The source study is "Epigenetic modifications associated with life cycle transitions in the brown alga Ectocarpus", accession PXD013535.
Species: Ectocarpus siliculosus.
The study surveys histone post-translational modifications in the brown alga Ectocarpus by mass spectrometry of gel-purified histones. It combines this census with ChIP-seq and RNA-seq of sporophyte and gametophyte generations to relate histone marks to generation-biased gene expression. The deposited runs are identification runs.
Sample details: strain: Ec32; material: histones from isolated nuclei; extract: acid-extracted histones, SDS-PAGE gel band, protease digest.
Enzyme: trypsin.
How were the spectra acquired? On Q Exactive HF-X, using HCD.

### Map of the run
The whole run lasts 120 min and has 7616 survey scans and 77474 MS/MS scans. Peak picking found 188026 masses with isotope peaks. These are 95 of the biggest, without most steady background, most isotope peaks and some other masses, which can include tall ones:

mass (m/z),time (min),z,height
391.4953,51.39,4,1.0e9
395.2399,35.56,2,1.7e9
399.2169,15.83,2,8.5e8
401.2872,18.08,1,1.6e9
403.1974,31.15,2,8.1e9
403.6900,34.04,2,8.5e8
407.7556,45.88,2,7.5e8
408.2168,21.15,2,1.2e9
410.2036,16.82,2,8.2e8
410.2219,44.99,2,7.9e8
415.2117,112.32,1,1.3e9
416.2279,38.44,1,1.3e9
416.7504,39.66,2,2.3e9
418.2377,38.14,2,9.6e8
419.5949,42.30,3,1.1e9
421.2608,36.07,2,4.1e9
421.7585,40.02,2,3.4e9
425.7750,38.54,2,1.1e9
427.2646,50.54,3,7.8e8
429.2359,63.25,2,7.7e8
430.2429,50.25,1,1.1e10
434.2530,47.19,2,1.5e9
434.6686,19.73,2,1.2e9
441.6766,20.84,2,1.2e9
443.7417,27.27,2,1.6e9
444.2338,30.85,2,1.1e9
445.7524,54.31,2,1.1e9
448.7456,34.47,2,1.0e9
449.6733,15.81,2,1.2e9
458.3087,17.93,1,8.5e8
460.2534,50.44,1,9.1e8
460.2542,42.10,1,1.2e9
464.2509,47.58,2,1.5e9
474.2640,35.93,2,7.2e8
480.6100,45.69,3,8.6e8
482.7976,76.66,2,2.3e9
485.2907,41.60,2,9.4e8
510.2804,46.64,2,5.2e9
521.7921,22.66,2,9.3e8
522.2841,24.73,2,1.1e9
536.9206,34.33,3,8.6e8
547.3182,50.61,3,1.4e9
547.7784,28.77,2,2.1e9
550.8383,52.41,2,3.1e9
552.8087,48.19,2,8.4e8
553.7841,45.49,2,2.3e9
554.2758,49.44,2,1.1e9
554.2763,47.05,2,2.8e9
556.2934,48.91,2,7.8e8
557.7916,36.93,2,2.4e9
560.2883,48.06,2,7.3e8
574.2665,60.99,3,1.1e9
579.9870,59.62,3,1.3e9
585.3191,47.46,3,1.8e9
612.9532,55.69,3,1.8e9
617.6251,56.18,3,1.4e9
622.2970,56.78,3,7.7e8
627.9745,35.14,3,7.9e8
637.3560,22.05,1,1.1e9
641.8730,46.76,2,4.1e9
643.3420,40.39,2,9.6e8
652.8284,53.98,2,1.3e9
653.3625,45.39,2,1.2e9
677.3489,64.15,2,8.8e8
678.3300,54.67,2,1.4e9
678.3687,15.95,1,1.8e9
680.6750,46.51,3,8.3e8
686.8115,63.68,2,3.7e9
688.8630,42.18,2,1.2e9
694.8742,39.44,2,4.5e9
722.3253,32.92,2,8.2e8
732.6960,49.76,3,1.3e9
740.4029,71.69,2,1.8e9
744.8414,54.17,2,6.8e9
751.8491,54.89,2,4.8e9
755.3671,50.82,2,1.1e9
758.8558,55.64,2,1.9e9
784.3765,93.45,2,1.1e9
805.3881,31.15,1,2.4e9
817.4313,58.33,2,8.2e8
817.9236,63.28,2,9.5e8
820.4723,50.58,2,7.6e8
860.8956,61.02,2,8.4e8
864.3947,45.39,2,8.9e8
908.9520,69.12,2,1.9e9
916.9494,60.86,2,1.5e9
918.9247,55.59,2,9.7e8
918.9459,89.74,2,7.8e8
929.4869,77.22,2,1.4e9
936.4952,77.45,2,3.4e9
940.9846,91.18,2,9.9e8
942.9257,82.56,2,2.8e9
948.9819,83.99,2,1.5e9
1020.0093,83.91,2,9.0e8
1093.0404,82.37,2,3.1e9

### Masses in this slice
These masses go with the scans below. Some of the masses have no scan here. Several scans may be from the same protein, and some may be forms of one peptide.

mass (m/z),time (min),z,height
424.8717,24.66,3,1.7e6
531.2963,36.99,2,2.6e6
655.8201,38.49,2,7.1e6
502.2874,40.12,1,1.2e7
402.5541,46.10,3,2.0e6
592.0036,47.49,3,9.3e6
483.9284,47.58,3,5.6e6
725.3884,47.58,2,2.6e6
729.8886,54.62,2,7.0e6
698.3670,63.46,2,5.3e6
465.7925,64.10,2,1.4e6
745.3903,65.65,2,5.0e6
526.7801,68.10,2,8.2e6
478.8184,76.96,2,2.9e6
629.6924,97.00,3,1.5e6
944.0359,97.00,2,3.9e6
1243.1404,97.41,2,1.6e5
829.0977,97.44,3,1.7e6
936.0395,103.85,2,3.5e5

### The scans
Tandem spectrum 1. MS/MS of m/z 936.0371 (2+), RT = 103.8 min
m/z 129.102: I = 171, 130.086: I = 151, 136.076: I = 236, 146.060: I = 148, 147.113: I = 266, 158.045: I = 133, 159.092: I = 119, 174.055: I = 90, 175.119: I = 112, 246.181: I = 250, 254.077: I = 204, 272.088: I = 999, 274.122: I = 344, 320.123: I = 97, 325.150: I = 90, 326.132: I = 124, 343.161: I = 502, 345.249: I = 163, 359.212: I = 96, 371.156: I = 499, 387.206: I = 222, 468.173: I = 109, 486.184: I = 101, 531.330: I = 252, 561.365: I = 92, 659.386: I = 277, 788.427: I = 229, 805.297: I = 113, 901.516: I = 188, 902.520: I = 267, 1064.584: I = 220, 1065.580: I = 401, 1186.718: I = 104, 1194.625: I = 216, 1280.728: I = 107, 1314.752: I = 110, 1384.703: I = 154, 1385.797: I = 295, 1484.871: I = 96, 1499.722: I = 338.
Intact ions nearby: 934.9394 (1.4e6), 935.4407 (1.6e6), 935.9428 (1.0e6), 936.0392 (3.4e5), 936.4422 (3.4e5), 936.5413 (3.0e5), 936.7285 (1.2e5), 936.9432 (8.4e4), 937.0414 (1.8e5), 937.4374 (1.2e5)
Putative IDs:
1) AAMLVAQDVNVVVSTLLK (confidence 0.90)
Source protein: Peptidase (Esi_0060_0115, D8LQV2)
Fragment ions:
- 343.161: internal QDV
- 274.122: b3
- 1385.797: y13
- 147.113: y1
- 387.206: b4
- 1194.625: b12-NH3
- 129.102: y1-H2O
- 130.086: y1-NH3
- 1314.752: y12
- 1186.718: y11
- 359.212: a4
- 1484.871: y14
- 561.365: y5

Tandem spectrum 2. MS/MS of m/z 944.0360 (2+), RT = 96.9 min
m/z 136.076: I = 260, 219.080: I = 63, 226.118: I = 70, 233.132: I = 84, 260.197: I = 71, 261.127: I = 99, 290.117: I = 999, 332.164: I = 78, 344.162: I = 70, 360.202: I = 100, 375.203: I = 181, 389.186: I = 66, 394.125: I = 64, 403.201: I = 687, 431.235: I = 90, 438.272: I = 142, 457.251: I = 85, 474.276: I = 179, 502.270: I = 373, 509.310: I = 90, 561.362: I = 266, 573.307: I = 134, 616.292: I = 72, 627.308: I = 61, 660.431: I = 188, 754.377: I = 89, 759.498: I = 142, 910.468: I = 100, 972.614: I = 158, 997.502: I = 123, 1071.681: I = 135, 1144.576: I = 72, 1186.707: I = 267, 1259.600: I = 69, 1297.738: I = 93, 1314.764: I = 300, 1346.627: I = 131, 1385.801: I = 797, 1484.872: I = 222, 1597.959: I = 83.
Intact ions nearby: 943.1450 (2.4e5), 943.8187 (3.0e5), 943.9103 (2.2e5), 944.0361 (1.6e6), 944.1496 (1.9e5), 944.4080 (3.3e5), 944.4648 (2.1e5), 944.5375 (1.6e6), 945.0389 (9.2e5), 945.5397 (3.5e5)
Against scan 1, this peptide measures about 16.00 Da heavier. Recurring here: scan 1's y5, y11, y12, y13 and y14. Shifted by that mass: scan 1's b3 to 290.117, b4 to 403.201.
Putative IDs:
1) AAM(ox)LVAQDVNVVVSTLLK (confidence 0.99)
Source protein: Peptidase (Esi_0060_0115, D8LQV2)
Fragment ions:
- 290.117: b3
- 1385.801: y13
- 403.201: b4
- 502.270: b5
- 1314.764: y12
- 1186.707: y11
- 561.362: y5
- 1484.872: y14
- 660.431: y6
- 474.276: a5
- 972.614: y9
- 438.272: b5-CH4SO
- 759.498: y7
- 1071.681: y10
- 573.307: b6
- 261.127: internal M(ox)L
- 1297.738: y12-NH3
- 431.235: internal AM(ox)LV
- 509.310: b6-CH4SO
- 233.132: internal M(ox)L-CO
- 1597.959: y15
- 332.164: internal AM(ox)L
- 260.197: y2
- 226.118: b3-CH4SO
- 219.080: internal AM(ox)

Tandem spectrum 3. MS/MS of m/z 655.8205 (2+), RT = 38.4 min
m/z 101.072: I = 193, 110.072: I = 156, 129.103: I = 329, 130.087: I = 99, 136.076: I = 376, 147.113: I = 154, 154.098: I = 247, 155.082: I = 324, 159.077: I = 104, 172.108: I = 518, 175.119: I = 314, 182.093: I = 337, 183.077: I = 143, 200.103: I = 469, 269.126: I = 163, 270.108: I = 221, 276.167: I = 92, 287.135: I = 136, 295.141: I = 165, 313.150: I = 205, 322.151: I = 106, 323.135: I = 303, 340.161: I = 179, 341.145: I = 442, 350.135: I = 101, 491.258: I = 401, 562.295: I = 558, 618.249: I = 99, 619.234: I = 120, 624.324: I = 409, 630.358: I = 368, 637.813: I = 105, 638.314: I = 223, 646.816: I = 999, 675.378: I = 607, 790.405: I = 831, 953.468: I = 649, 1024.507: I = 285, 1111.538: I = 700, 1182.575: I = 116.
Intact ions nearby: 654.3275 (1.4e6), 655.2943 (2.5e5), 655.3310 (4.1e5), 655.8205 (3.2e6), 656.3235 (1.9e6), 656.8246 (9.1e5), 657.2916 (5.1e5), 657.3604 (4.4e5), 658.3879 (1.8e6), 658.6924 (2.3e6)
Putative IDs:
1) QASAYDLASQTR (confidence 0.99)
Source protein: Peptidase (Esi_0060_0115, D8LQV2)
Fragment ions:
- 646.816: parent-H2O^2+
- 790.405: y7
- 1111.538: y10
- 953.468: y8
- 675.378: y6
- 562.295: y5
- 172.108: a2
- 200.103: b2
- 341.145: b4-NH3
- 491.258: y4
- 136.076: immonium Y
- 182.093: b2-H2O
- 175.119: y1
- 1024.507: y9
- 270.108: b3-NH3
- 101.072: a1
- 340.161: b4-H2O
- 269.126: b3-H2O
- 183.077: b2-NH3
- 287.135: b3
- 619.234: b6-NH3
- 1182.575: y11
- 159.077: internal AS
- 350.135: internal AYD
- 618.249: b6-H2O
- 276.167: y2

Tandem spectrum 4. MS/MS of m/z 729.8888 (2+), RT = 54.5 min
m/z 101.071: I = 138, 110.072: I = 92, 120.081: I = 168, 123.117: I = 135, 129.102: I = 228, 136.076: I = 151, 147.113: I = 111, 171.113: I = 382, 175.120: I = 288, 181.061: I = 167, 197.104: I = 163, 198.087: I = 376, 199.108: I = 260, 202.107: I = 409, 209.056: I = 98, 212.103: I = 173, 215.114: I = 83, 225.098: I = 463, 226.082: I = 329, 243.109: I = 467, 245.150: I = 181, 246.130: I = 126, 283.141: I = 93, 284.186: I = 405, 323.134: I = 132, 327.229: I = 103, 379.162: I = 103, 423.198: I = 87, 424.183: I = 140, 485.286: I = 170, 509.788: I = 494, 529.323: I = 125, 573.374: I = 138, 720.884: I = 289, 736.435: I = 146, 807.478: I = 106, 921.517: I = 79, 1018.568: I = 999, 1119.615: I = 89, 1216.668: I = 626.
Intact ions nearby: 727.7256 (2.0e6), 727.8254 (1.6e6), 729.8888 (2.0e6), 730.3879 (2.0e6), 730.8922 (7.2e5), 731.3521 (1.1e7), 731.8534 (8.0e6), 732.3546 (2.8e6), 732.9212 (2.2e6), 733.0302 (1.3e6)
Putative IDs:
1) QNPTPNAYTLAIR (confidence 0.99)
Source protein: Peptidase (Esi_0060_0115, D8LQV2)
Fragment ions:
- 1018.568: y9
- 1216.668: y11
- 509.788: y9^2+
- 243.109: b2
- 225.098: b2-H2O
- 171.113: internal PT-CO
- 226.082: b2-NH3
- 720.884: parent-H2O^2+
- 175.120: y1
- 199.108: internal PT
- 212.103: internal NP
- 136.076: immonium Y
- 736.435: y6
- 424.183: b4-NH3
- 573.374: y5
- 101.071: a1
- 323.134: b3-NH3
- 807.478: y7
- 283.141: internal PNA
- 1119.615: y10
- 423.198: b4-H2O
- 215.114: a2
- 921.517: y8

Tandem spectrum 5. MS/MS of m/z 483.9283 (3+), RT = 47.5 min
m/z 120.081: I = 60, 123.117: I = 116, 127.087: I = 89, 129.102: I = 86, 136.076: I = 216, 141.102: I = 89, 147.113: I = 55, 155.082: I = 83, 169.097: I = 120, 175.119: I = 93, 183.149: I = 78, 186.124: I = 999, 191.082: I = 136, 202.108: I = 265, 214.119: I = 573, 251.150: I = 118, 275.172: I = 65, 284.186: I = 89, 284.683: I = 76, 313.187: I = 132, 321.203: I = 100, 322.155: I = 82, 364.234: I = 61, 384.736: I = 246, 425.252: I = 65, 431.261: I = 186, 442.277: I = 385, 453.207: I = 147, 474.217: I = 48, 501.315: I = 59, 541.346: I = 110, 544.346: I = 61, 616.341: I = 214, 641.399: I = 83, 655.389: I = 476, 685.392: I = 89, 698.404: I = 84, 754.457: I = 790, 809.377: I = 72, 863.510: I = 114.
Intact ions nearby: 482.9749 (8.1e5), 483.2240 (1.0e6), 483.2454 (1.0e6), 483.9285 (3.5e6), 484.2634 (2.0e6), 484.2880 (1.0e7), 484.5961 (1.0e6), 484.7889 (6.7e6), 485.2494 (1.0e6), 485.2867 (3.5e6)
Putative IDs:
1) LHLNTDDPIGVGAK (confidence 0.90)
Source protein: Glyoxalase family protein (Esi_0024_0154, D8LJ98)
Fragment ions:
- 431.261: y5
- 251.150: b2
- 321.203: y7^2+
- 129.102: y1-H2O
- 641.399: y7
- 809.377: b7
- 275.172: y3
- 364.234: b3
- 544.346: y6
- 147.113: y1
Likely interfering peptide: NVVNVPLGR, charge 2, m/z 484.29; its peaks: y1 175.119, b2 214.119, b3 313.187, y4 442.277, y5 541.346, y6 655.389, y7 754.457

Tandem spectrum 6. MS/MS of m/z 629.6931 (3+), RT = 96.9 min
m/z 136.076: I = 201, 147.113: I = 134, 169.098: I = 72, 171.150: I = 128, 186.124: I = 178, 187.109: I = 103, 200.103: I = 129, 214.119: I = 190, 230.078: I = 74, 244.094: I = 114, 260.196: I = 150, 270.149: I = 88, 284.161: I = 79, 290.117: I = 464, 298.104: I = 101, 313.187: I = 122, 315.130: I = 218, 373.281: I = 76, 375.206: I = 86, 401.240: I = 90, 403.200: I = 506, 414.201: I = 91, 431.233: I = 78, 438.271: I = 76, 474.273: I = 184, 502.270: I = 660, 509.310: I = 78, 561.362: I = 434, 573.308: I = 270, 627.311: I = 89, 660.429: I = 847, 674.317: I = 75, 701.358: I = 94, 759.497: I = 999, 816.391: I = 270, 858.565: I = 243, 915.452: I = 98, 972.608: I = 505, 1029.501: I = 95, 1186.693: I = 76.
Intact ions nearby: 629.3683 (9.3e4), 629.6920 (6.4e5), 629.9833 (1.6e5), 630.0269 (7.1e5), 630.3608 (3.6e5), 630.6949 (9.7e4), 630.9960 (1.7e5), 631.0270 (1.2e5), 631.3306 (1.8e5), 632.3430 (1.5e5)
Same neutral mass as scan 2, in a different charge state and at about the same time. Shared peaks include that scan's b5, b6, y2, y5, y6, y7, y9 and y11.
Putative IDs:
1) AAM(ox)LVAQDVNVVVSTLLK (confidence 0.99)
Source protein: Peptidase (Esi_0060_0115, D8LQV2)
Fragment ions:
- 759.497: y7
- 660.429: y6
- 502.270: b5
- 403.200: b4
- 972.608: y9
- 290.117: b3
- 561.362: y5
- 573.308: b6
- 816.391: b8
- 858.565: y8
- 315.130: internal AQD
- 214.119: internal VN
- 474.273: a5
- 186.124: internal VN-CO
- 260.196: y2
- 147.113: y1
- 200.103: internal AQ
- 313.187: internal VNV
- 244.094: internal QD
- 187.109: internal VS
- 915.452: b9
- 1029.501: b10
- 701.358: b7
- 414.201: internal VAQD
- 401.240: internal VSTL
- 375.206: a4
- 431.233: internal AM(ox)LV
- 509.310: b6-CH4SO
- 373.281: y3
- 438.271: b5-CH4SO
- 1186.693: y11
- 169.098: internal VS-H2O

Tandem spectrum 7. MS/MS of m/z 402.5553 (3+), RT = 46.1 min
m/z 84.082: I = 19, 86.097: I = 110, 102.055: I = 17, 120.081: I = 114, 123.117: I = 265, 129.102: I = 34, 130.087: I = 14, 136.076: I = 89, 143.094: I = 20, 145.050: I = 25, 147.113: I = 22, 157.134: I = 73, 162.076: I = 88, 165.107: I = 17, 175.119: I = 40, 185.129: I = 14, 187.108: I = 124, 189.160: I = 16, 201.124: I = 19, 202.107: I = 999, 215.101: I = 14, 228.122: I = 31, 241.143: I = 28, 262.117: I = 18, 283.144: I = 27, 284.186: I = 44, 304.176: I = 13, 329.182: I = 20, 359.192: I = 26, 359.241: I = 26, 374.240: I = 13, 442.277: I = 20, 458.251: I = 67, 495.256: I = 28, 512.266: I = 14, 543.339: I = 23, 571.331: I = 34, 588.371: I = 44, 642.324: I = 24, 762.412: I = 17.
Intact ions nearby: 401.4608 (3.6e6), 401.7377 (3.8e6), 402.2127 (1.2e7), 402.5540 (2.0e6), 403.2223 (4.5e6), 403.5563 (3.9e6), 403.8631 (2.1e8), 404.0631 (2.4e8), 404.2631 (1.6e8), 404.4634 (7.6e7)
Putative IDs:
1) RFPGLEM(ox)AIR (confidence 0.98)
Source protein: Peptidase (Esi_0060_0115, D8LQV2)
Fragment ions:
- 120.081: immonium F
- 86.097: immonium L/I
- 458.251: b4
- 175.119: y1
- 571.331: b5
- 359.241: y3
- 543.339: a5
- 442.277: y4-CH4SO
- 102.055: immonium E
- 304.176: b2

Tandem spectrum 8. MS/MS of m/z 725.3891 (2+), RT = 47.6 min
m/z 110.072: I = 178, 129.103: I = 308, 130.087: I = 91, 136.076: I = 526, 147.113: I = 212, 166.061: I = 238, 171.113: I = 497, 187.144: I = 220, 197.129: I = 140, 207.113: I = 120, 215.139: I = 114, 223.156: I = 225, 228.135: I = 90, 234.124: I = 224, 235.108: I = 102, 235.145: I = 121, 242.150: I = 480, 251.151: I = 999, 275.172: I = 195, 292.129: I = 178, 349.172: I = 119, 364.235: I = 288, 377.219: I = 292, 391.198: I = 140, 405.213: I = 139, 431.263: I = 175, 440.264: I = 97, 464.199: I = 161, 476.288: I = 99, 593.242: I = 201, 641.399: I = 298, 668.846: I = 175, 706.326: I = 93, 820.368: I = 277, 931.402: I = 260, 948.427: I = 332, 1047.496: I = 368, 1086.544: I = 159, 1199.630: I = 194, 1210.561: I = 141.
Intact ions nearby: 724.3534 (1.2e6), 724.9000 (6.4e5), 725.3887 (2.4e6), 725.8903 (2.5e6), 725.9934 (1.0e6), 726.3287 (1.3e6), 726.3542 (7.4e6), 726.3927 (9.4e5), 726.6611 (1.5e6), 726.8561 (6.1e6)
Same neutral mass as scan 5, at another charge and at about the same time. The peaks in common include that scan's b2, b3, y1, y3, y5 and y7.
Putative IDs:
1) LHLNTDDPIGVGAK (confidence 0.99)
Source protein: Glyoxalase family protein (Esi_0024_0154, D8LJ98)
Fragment ions:
- 251.151: b2
- 129.103: y1-H2O
- 641.399: y7
- 364.235: b3
- 223.156: a2
- 147.113: y1
- 275.172: y3
- 1199.630: y12
- 110.072: immonium H
- 668.846: y13^2+
- 431.263: y5
- 1086.544: y11
- 130.087: y1-NH3
- 228.135: internal VGA
Likely interfering peptide: LGAYVQNIEDSDK, charge 2, m/z 726.35; its peaks: b2 171.113, b3 242.150, y3 349.172, b4 405.213, y4 464.199, y5 593.242, y6 706.326, y7 820.368, y8 948.427, y9 1047.496, y10 1210.561

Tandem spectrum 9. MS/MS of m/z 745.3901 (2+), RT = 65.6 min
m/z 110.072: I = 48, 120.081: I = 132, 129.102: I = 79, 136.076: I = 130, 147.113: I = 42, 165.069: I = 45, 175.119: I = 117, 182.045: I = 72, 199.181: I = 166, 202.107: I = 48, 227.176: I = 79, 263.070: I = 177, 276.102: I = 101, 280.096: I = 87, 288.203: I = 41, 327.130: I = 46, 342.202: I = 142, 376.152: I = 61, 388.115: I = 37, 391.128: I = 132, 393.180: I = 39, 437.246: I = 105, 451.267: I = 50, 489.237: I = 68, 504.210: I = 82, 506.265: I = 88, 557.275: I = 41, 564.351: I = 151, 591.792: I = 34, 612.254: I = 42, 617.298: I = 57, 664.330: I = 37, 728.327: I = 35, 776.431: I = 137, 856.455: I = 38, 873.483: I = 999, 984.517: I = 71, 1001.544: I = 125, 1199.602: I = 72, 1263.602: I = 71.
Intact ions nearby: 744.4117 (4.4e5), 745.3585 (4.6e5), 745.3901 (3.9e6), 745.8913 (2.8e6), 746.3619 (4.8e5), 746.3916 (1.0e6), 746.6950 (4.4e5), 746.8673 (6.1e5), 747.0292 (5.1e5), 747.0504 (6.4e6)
Putative IDs:
1) ILDM(ox)QPPDLYIR (confidence 0.99)
Source protein: Peptidase (Esi_0060_0115, D8LQV2)
Fragment ions:
- 873.483: y7
- 263.070: internal DM(ox)
- 199.181: a2
- 564.351: y4
- 342.202: b3
- 776.431: y6
- 391.128: internal DM(ox)Q
- 136.076: immonium Y
- 1001.544: y8
- 175.119: y1
- 437.246: y7^2+
- 276.102: internal M(ox)Q
- 504.210: internal LDM(ox)Q
- 227.176: b2
- 1199.602: y10-CH4SO
- 1263.602: y10
- 984.517: y8-NH3
- 489.237: b4
- 376.152: internal LDM(ox)
- 617.298: b5
- 451.267: y3
- 288.203: y2
- 856.455: y7-NH3

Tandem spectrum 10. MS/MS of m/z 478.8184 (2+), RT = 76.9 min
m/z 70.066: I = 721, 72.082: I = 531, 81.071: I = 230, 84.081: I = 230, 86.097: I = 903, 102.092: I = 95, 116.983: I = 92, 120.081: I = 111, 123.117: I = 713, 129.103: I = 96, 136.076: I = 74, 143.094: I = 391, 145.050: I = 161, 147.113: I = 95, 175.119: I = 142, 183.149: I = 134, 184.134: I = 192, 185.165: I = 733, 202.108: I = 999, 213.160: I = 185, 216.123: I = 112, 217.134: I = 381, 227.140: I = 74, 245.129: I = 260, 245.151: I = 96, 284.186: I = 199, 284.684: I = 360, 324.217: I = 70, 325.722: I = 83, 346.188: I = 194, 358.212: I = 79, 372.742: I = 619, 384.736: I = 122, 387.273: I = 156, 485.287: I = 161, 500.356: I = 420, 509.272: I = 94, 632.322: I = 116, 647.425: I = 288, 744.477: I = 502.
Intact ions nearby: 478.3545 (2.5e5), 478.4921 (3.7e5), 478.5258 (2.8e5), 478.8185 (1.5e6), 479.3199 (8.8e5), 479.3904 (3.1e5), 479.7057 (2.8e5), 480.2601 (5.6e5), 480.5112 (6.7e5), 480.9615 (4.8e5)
Putative IDs:
1) VIPFILVR (confidence 0.98)
Source protein: Glyoxalase family protein (Esi_0024_0154, D8LJ98)
Fragment ions:
- 86.097: immonium L/I
- 185.165: a2
- 70.066: immonium P
- 372.742: y6^2+
- 72.082: immonium V
- 744.477: y6
- 500.356: y4
- 217.134: internal PF-CO
- 647.425: y5
- 245.129: internal PF
- 213.160: b2
- 387.273: y3
- 175.119: y1
- 120.081: immonium F
- 358.212: internal IPF
- 324.217: y5^2+

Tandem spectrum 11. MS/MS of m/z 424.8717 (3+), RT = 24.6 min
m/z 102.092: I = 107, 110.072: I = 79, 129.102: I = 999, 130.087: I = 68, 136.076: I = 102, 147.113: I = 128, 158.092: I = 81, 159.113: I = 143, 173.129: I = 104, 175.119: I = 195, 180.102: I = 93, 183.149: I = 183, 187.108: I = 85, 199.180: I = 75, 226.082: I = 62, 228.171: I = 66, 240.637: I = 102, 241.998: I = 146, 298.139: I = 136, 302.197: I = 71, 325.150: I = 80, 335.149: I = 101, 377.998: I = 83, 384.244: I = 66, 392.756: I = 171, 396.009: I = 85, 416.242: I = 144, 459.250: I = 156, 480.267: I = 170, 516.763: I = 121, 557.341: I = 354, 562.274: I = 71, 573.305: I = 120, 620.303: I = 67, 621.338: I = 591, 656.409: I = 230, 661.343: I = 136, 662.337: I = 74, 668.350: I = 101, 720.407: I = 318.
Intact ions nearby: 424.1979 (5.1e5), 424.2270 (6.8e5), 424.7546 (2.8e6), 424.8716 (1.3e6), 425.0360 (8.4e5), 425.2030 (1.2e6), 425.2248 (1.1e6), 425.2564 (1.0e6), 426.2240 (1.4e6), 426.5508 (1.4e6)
Putative IDs:
1) M(ox)DTGAISTPHAR (confidence 0.90)
Source protein: Glyoxalase family protein (Esi_0024_0154, D8LJ98)
Fragment ions:
- 175.119: y1
- 480.267: y4
- 240.637: y4^2+
- 668.350: y6
- 158.092: y1-NH3
- 110.072: immonium H

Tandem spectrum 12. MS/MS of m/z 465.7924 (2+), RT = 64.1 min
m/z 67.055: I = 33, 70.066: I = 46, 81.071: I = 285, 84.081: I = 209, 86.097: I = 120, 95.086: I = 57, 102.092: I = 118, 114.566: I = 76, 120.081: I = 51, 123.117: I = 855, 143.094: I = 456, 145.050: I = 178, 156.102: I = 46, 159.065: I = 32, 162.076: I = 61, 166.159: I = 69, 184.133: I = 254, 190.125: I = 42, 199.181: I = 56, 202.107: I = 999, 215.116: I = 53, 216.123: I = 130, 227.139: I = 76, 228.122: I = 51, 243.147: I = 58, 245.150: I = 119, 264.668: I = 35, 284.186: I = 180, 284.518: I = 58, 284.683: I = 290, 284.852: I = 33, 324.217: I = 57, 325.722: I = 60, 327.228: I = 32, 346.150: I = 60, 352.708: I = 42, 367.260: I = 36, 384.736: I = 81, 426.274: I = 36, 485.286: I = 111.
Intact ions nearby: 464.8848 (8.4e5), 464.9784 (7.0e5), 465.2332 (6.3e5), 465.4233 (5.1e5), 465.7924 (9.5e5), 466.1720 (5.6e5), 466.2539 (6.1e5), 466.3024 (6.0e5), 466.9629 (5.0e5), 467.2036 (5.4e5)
Putative IDs:
1) IIPFVSVR (confidence 0.60)
2) something else (confidence 0.40)
Source protein: a variant or close relative of Glyoxalase family protein (Esi_0024_0154, D8LJ98), if the peptide is right
Fragment ions:
- 86.097: immonium L/I
- 199.181: a2
- 120.081: immonium F
- 70.066: immonium P
- 352.708: y6^2+

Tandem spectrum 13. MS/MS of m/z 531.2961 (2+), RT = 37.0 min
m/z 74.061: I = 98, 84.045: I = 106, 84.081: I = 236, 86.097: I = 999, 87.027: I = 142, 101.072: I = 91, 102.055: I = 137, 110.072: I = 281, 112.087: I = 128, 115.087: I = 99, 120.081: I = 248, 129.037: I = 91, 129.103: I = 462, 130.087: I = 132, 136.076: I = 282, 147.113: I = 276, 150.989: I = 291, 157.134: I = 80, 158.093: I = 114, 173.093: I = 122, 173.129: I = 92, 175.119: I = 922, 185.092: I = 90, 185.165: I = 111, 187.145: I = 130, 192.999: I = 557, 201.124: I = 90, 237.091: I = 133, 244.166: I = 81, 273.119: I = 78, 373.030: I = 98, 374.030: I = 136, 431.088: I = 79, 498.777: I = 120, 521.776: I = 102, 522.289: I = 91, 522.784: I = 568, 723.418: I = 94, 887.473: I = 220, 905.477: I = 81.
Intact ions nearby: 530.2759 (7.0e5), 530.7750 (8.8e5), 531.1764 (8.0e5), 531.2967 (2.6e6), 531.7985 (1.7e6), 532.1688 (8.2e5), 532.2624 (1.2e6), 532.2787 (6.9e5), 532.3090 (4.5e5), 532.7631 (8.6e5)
Putative IDs:
1) RFNGLLADR (confidence 0.90)
Source protein: Peptidase (Esi_0060_0115, D8LQV2)
Fragment ions:
- 86.097: immonium L/I
- 175.119: y1
- 522.784: parent-NH3^2+
- 120.081: immonium F
- 887.473: b8
- 112.087: immonium R-NH3
- 158.093: y1-NH3
- 522.289: parent-H2O^2+
- 905.477: y8
- 273.119: y2-NH3

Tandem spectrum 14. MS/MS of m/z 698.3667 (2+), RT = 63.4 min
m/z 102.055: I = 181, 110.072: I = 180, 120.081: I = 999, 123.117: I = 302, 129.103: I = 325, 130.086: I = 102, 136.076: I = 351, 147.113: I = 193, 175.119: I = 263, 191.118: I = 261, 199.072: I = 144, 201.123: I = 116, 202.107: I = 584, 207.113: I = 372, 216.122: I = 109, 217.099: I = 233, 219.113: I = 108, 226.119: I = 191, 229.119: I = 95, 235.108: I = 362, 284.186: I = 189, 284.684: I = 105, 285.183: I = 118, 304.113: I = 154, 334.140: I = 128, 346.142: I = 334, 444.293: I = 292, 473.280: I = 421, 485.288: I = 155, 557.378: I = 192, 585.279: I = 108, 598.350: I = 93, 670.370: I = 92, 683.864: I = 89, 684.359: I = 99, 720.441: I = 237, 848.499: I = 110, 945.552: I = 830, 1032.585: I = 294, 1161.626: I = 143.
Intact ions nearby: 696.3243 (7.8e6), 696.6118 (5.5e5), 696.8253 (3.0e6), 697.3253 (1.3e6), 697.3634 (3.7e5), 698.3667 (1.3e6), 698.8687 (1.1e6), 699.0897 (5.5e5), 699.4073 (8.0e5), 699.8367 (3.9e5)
Putative IDs:
1) FSESPQYLGLVR (confidence 0.99)
Source protein: Peptidase (Esi_0060_0115, D8LQV2)
Fragment ions:
- 120.081: immonium F
- 945.552: y8
- 473.280: y8^2+
- 207.113: a2
- 235.108: b2
- 136.076: immonium Y
- 346.142: b3-H2O
- 1032.585: y9
- 444.293: y4
- 175.119: y1
- 720.441: y6
- 217.099: b2-H2O
- 557.378: y5
- 226.119: internal PQ
- 102.055: immonium E
- 304.113: internal SES
- 1161.626: y10
- 848.499: y7

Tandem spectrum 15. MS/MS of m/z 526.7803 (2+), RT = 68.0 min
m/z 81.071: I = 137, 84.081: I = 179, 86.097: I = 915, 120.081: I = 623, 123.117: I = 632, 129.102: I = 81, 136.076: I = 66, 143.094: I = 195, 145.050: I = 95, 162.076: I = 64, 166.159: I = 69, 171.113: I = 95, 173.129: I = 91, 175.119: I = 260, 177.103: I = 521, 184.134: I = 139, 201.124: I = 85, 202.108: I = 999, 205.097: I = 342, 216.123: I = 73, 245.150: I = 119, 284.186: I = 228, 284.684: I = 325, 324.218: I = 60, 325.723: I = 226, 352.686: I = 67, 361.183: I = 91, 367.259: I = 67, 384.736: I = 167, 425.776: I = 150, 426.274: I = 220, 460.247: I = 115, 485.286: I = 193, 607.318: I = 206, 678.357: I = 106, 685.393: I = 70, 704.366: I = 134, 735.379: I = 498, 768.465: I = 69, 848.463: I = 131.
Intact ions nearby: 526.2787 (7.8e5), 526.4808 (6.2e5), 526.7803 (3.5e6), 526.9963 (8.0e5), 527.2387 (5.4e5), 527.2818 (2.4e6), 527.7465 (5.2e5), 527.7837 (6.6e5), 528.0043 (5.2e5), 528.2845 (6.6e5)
Putative IDs:
1) GFLGAFVADR (confidence 0.99)
Source protein: Peptidase (Esi_0060_0115, D8LQV2)
Fragment ions:
- 86.097: immonium L/I
- 120.081: immonium F
- 177.103: a2
- 735.379: y7
- 205.097: b2
- 175.119: y1
- 607.318: y5
- 848.463: y8
- 460.247: y4
- 678.357: y6
- 171.113: internal LG
- 361.183: y3

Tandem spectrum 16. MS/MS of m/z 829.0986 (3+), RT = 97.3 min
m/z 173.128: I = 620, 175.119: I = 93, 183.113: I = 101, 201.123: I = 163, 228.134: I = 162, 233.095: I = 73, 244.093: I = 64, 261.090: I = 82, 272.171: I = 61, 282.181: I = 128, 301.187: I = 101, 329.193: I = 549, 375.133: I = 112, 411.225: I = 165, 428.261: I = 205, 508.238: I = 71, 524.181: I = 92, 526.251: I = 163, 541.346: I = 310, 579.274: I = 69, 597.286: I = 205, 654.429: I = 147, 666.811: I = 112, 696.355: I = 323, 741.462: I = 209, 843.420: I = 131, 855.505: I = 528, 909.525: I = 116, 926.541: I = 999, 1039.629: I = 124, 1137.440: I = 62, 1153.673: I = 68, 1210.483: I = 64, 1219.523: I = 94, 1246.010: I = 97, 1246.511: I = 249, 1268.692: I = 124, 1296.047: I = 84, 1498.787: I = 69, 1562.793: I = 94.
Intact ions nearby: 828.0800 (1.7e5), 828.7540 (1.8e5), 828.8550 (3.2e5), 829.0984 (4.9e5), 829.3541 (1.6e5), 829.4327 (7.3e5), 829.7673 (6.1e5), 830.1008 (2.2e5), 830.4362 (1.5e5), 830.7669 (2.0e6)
Putative IDs:
1) GAVPAIEDAVFM(ox)DNIANSILVGPR (confidence 0.99)
Source protein: Peptidase (Esi_0060_0115, D8LQV2)
Fragment ions:
- 926.541: y9
- 173.128: internal SI-CO
- 329.193: y3
- 855.505: y8
- 541.346: y5
- 741.462: y7
- 597.286: internal PAIEDA
- 428.261: y4
- 411.225: internal PAIE
- 526.251: internal PAIED
- 201.123: internal SI
- 228.134: b3
- 654.429: y6
- 282.181: internal PAI
- 1268.692: y12
- 1039.629: y10
- 183.113: internal SI-H2O
- 1562.793: y14
- 175.119: y1
- 524.181: internal FM(ox)DN
- 1153.673: y11
- 272.171: y2

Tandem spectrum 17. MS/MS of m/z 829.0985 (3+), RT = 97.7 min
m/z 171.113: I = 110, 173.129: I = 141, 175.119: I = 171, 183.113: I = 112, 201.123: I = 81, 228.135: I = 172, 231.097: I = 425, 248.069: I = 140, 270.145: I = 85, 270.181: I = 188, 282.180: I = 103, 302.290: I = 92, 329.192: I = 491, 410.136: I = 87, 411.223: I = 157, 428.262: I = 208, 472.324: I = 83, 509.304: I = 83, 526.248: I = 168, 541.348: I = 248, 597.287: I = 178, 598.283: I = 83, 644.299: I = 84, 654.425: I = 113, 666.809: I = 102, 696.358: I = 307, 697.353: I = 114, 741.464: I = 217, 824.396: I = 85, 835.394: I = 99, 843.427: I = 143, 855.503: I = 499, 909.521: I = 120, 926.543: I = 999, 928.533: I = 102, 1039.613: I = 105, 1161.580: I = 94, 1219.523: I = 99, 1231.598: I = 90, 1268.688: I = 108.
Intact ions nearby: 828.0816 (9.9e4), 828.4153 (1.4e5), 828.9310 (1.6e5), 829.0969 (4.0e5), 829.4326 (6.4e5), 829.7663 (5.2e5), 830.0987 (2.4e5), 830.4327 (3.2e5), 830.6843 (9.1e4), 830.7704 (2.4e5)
The same precursor as scan 16 and at about the same time. The peaks in common include scan 16's y4, y5, y6, y7, y8, y9, y10 and y12.
Putative IDs:
1) GAVPAIEDAVFM(ox)DNIANSILVGPR (confidence 0.99)
Source protein: Peptidase (Esi_0060_0115, D8LQV2)
Fragment ions:
- 926.543: y9
- 855.503: y8
- 329.192: y3
- 541.348: y5
- 741.464: y7
- 428.262: y4
- 270.181: internal LVG
- 597.287: internal PAIEDA
- 228.135: b3
- 175.119: y1
- 526.248: internal PAIED
- 411.223: internal PAIE
- 173.129: internal SI-CO
- 909.521: y9-NH3
- 654.425: y6
- 183.113: internal SI-H2O
- 171.113: internal AV
- 1268.688: y12
- 1039.613: y10
- 282.180: internal PAI
- 410.136: internal FM(ox)D
- 509.304: b6
- 201.123: internal SI

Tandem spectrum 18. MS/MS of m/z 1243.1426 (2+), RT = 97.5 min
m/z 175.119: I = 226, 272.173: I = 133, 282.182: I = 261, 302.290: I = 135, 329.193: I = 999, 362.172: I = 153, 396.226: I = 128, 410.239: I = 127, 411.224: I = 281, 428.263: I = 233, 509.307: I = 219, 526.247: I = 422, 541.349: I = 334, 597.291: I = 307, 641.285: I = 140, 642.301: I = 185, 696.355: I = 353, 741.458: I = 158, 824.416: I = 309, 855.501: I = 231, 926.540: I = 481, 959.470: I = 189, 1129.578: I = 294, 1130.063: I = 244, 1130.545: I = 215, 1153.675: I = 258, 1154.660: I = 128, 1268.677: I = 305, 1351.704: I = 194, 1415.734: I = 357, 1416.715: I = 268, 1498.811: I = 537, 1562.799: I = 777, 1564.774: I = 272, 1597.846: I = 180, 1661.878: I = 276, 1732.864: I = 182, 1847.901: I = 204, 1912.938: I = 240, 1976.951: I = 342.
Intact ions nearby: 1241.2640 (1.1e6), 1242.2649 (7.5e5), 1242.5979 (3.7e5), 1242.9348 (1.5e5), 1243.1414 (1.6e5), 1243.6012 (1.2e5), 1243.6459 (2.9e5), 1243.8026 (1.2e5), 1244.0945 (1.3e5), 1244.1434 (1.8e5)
The same neutral mass as scan 17, at another charge and at about the same time. Recurring here: that scan's y1, y3, y4, y5, y7, y8, y9 and y12.
Putative IDs:
1) GAVPAIEDAVFM(ox)DNIANSILVGPR (confidence 0.99)
Source protein: Peptidase (Esi_0060_0115, D8LQV2)
Fragment ions:
- 329.193: y3
- 1562.799: y14
- 1498.811: y14-CH4SO
- 926.540: y9
- 526.247: internal PAIED
- 1415.734: y13
- 1976.951: y18
- 541.349: y5
- 824.416: b9
- 597.291: internal PAIEDA
- 1268.677: y12
- 1129.578: y21^2+
- 411.224: internal PAIE
- 1661.878: y15
- 282.182: internal PAI
- 1153.675: y11
- 428.263: y4
- 855.501: y8
- 175.119: y1
- 509.307: b6
- 1847.901: y17
- 741.458: y7
- 272.173: y2
- 396.226: b5

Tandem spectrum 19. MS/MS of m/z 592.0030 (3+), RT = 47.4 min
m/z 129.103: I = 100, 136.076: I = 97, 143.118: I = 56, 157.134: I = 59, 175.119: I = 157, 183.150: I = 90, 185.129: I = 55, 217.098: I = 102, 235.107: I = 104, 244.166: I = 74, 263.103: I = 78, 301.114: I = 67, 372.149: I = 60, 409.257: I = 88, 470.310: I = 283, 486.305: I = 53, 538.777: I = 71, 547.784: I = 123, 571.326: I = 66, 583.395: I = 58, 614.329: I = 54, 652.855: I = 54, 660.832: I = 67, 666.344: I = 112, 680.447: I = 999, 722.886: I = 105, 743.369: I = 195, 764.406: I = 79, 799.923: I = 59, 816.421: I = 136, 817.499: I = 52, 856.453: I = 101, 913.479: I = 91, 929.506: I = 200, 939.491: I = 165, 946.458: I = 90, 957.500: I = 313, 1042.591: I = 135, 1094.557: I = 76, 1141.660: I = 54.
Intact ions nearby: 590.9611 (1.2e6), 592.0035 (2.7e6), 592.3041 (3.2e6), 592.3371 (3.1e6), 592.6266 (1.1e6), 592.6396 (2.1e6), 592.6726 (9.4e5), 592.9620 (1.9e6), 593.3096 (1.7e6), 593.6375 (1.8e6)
Putative IDs:
1) REQSLELTHPLPVVR (confidence 0.99)
Source protein: Peptidase (Esi_0060_0115, D8LQV2)
Fragment ions:
- 680.447: y6
- 957.500: b8
- 470.310: y4
- 743.369: b6
- 939.491: b8-H2O
- 175.119: y1
- 547.784: b9^2+
- 856.453: b7
- 409.257: y7^2+
- 1094.557: b9
- 538.777: b9-H2O^2+
- 583.395: y5
- 614.329: b5
- 652.855: b11^2+
- 817.499: y7
Likely interfering peptide: FDDNAAVIINTDKNPK, charge 3, m/z 592.30; its peaks: y2 244.166, b2 263.103, y4 486.305, y7 816.421, y8 929.506, y9 1042.591, y10 1141.660

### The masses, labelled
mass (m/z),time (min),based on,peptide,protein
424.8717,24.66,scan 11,M(ox)DTGAISTPHAR,Glyoxalase family protein (D8LJ98)
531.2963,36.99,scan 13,RFNGLLADR,Peptidase (D8LQV2)
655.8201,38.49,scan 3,QASAYDLASQTR,Peptidase (D8LQV2)
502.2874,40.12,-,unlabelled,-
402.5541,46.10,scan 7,RFPGLEM(ox)AIR,Peptidase (D8LQV2)
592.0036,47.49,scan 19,REQSLELTHPLPVVR,Peptidase (D8LQV2)
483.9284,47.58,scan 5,LHLNTDDPIGVGAK,Glyoxalase family protein (D8LJ98)
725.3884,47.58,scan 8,LHLNTDDPIGVGAK,Glyoxalase family protein (D8LJ98)
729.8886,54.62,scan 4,QNPTPNAYTLAIR,Peptidase (D8LQV2)
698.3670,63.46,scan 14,FSESPQYLGLVR,Peptidase (D8LQV2)
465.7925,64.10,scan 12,IIPFVSVR (uncertain),"a variant or close relative of Glyoxalase family protein (D8LJ98), if the peptide is right"
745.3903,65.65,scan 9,ILDM(ox)QPPDLYIR,Peptidase (D8LQV2)
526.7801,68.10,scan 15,GFLGAFVADR,Peptidase (D8LQV2)
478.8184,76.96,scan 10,VIPFILVR,Glyoxalase family protein (D8LJ98)
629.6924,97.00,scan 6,AAM(ox)LVAQDVNVVVSTLLK,Peptidase (D8LQV2)
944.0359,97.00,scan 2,AAM(ox)LVAQDVNVVVSTLLK,Peptidase (D8LQV2)
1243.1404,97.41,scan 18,GAVPAIEDAVFM(ox)DNIANSILVGPR,Peptidase (D8LQV2)
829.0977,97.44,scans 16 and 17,GAVPAIEDAVFM(ox)DNIANSILVGPR,Peptidase (D8LQV2)
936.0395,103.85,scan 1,AAMLVAQDVNVVVSTLLK,Peptidase (D8LQV2)

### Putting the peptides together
- Scans 1, 2, 3, 4, 6, 7, 9, 13, 14, 15, 16, 17, 18 and 19: 10 peptides of Peptidase (Esi_0060_0115, D8LQV2). These scans cover residues 122-130, 145-178, 193-217, 271-280, 301-318, 338-349, 356-370 and 377-388 of its 393 residues.
- Scans 5, 8, 10 and 11: 3 peptides of Glyoxalase family protein (Esi_0024_0154, D8LJ98). These scans cover residues 82-107 and 159-166 of its 471 residues. Scan 12 may belong here too.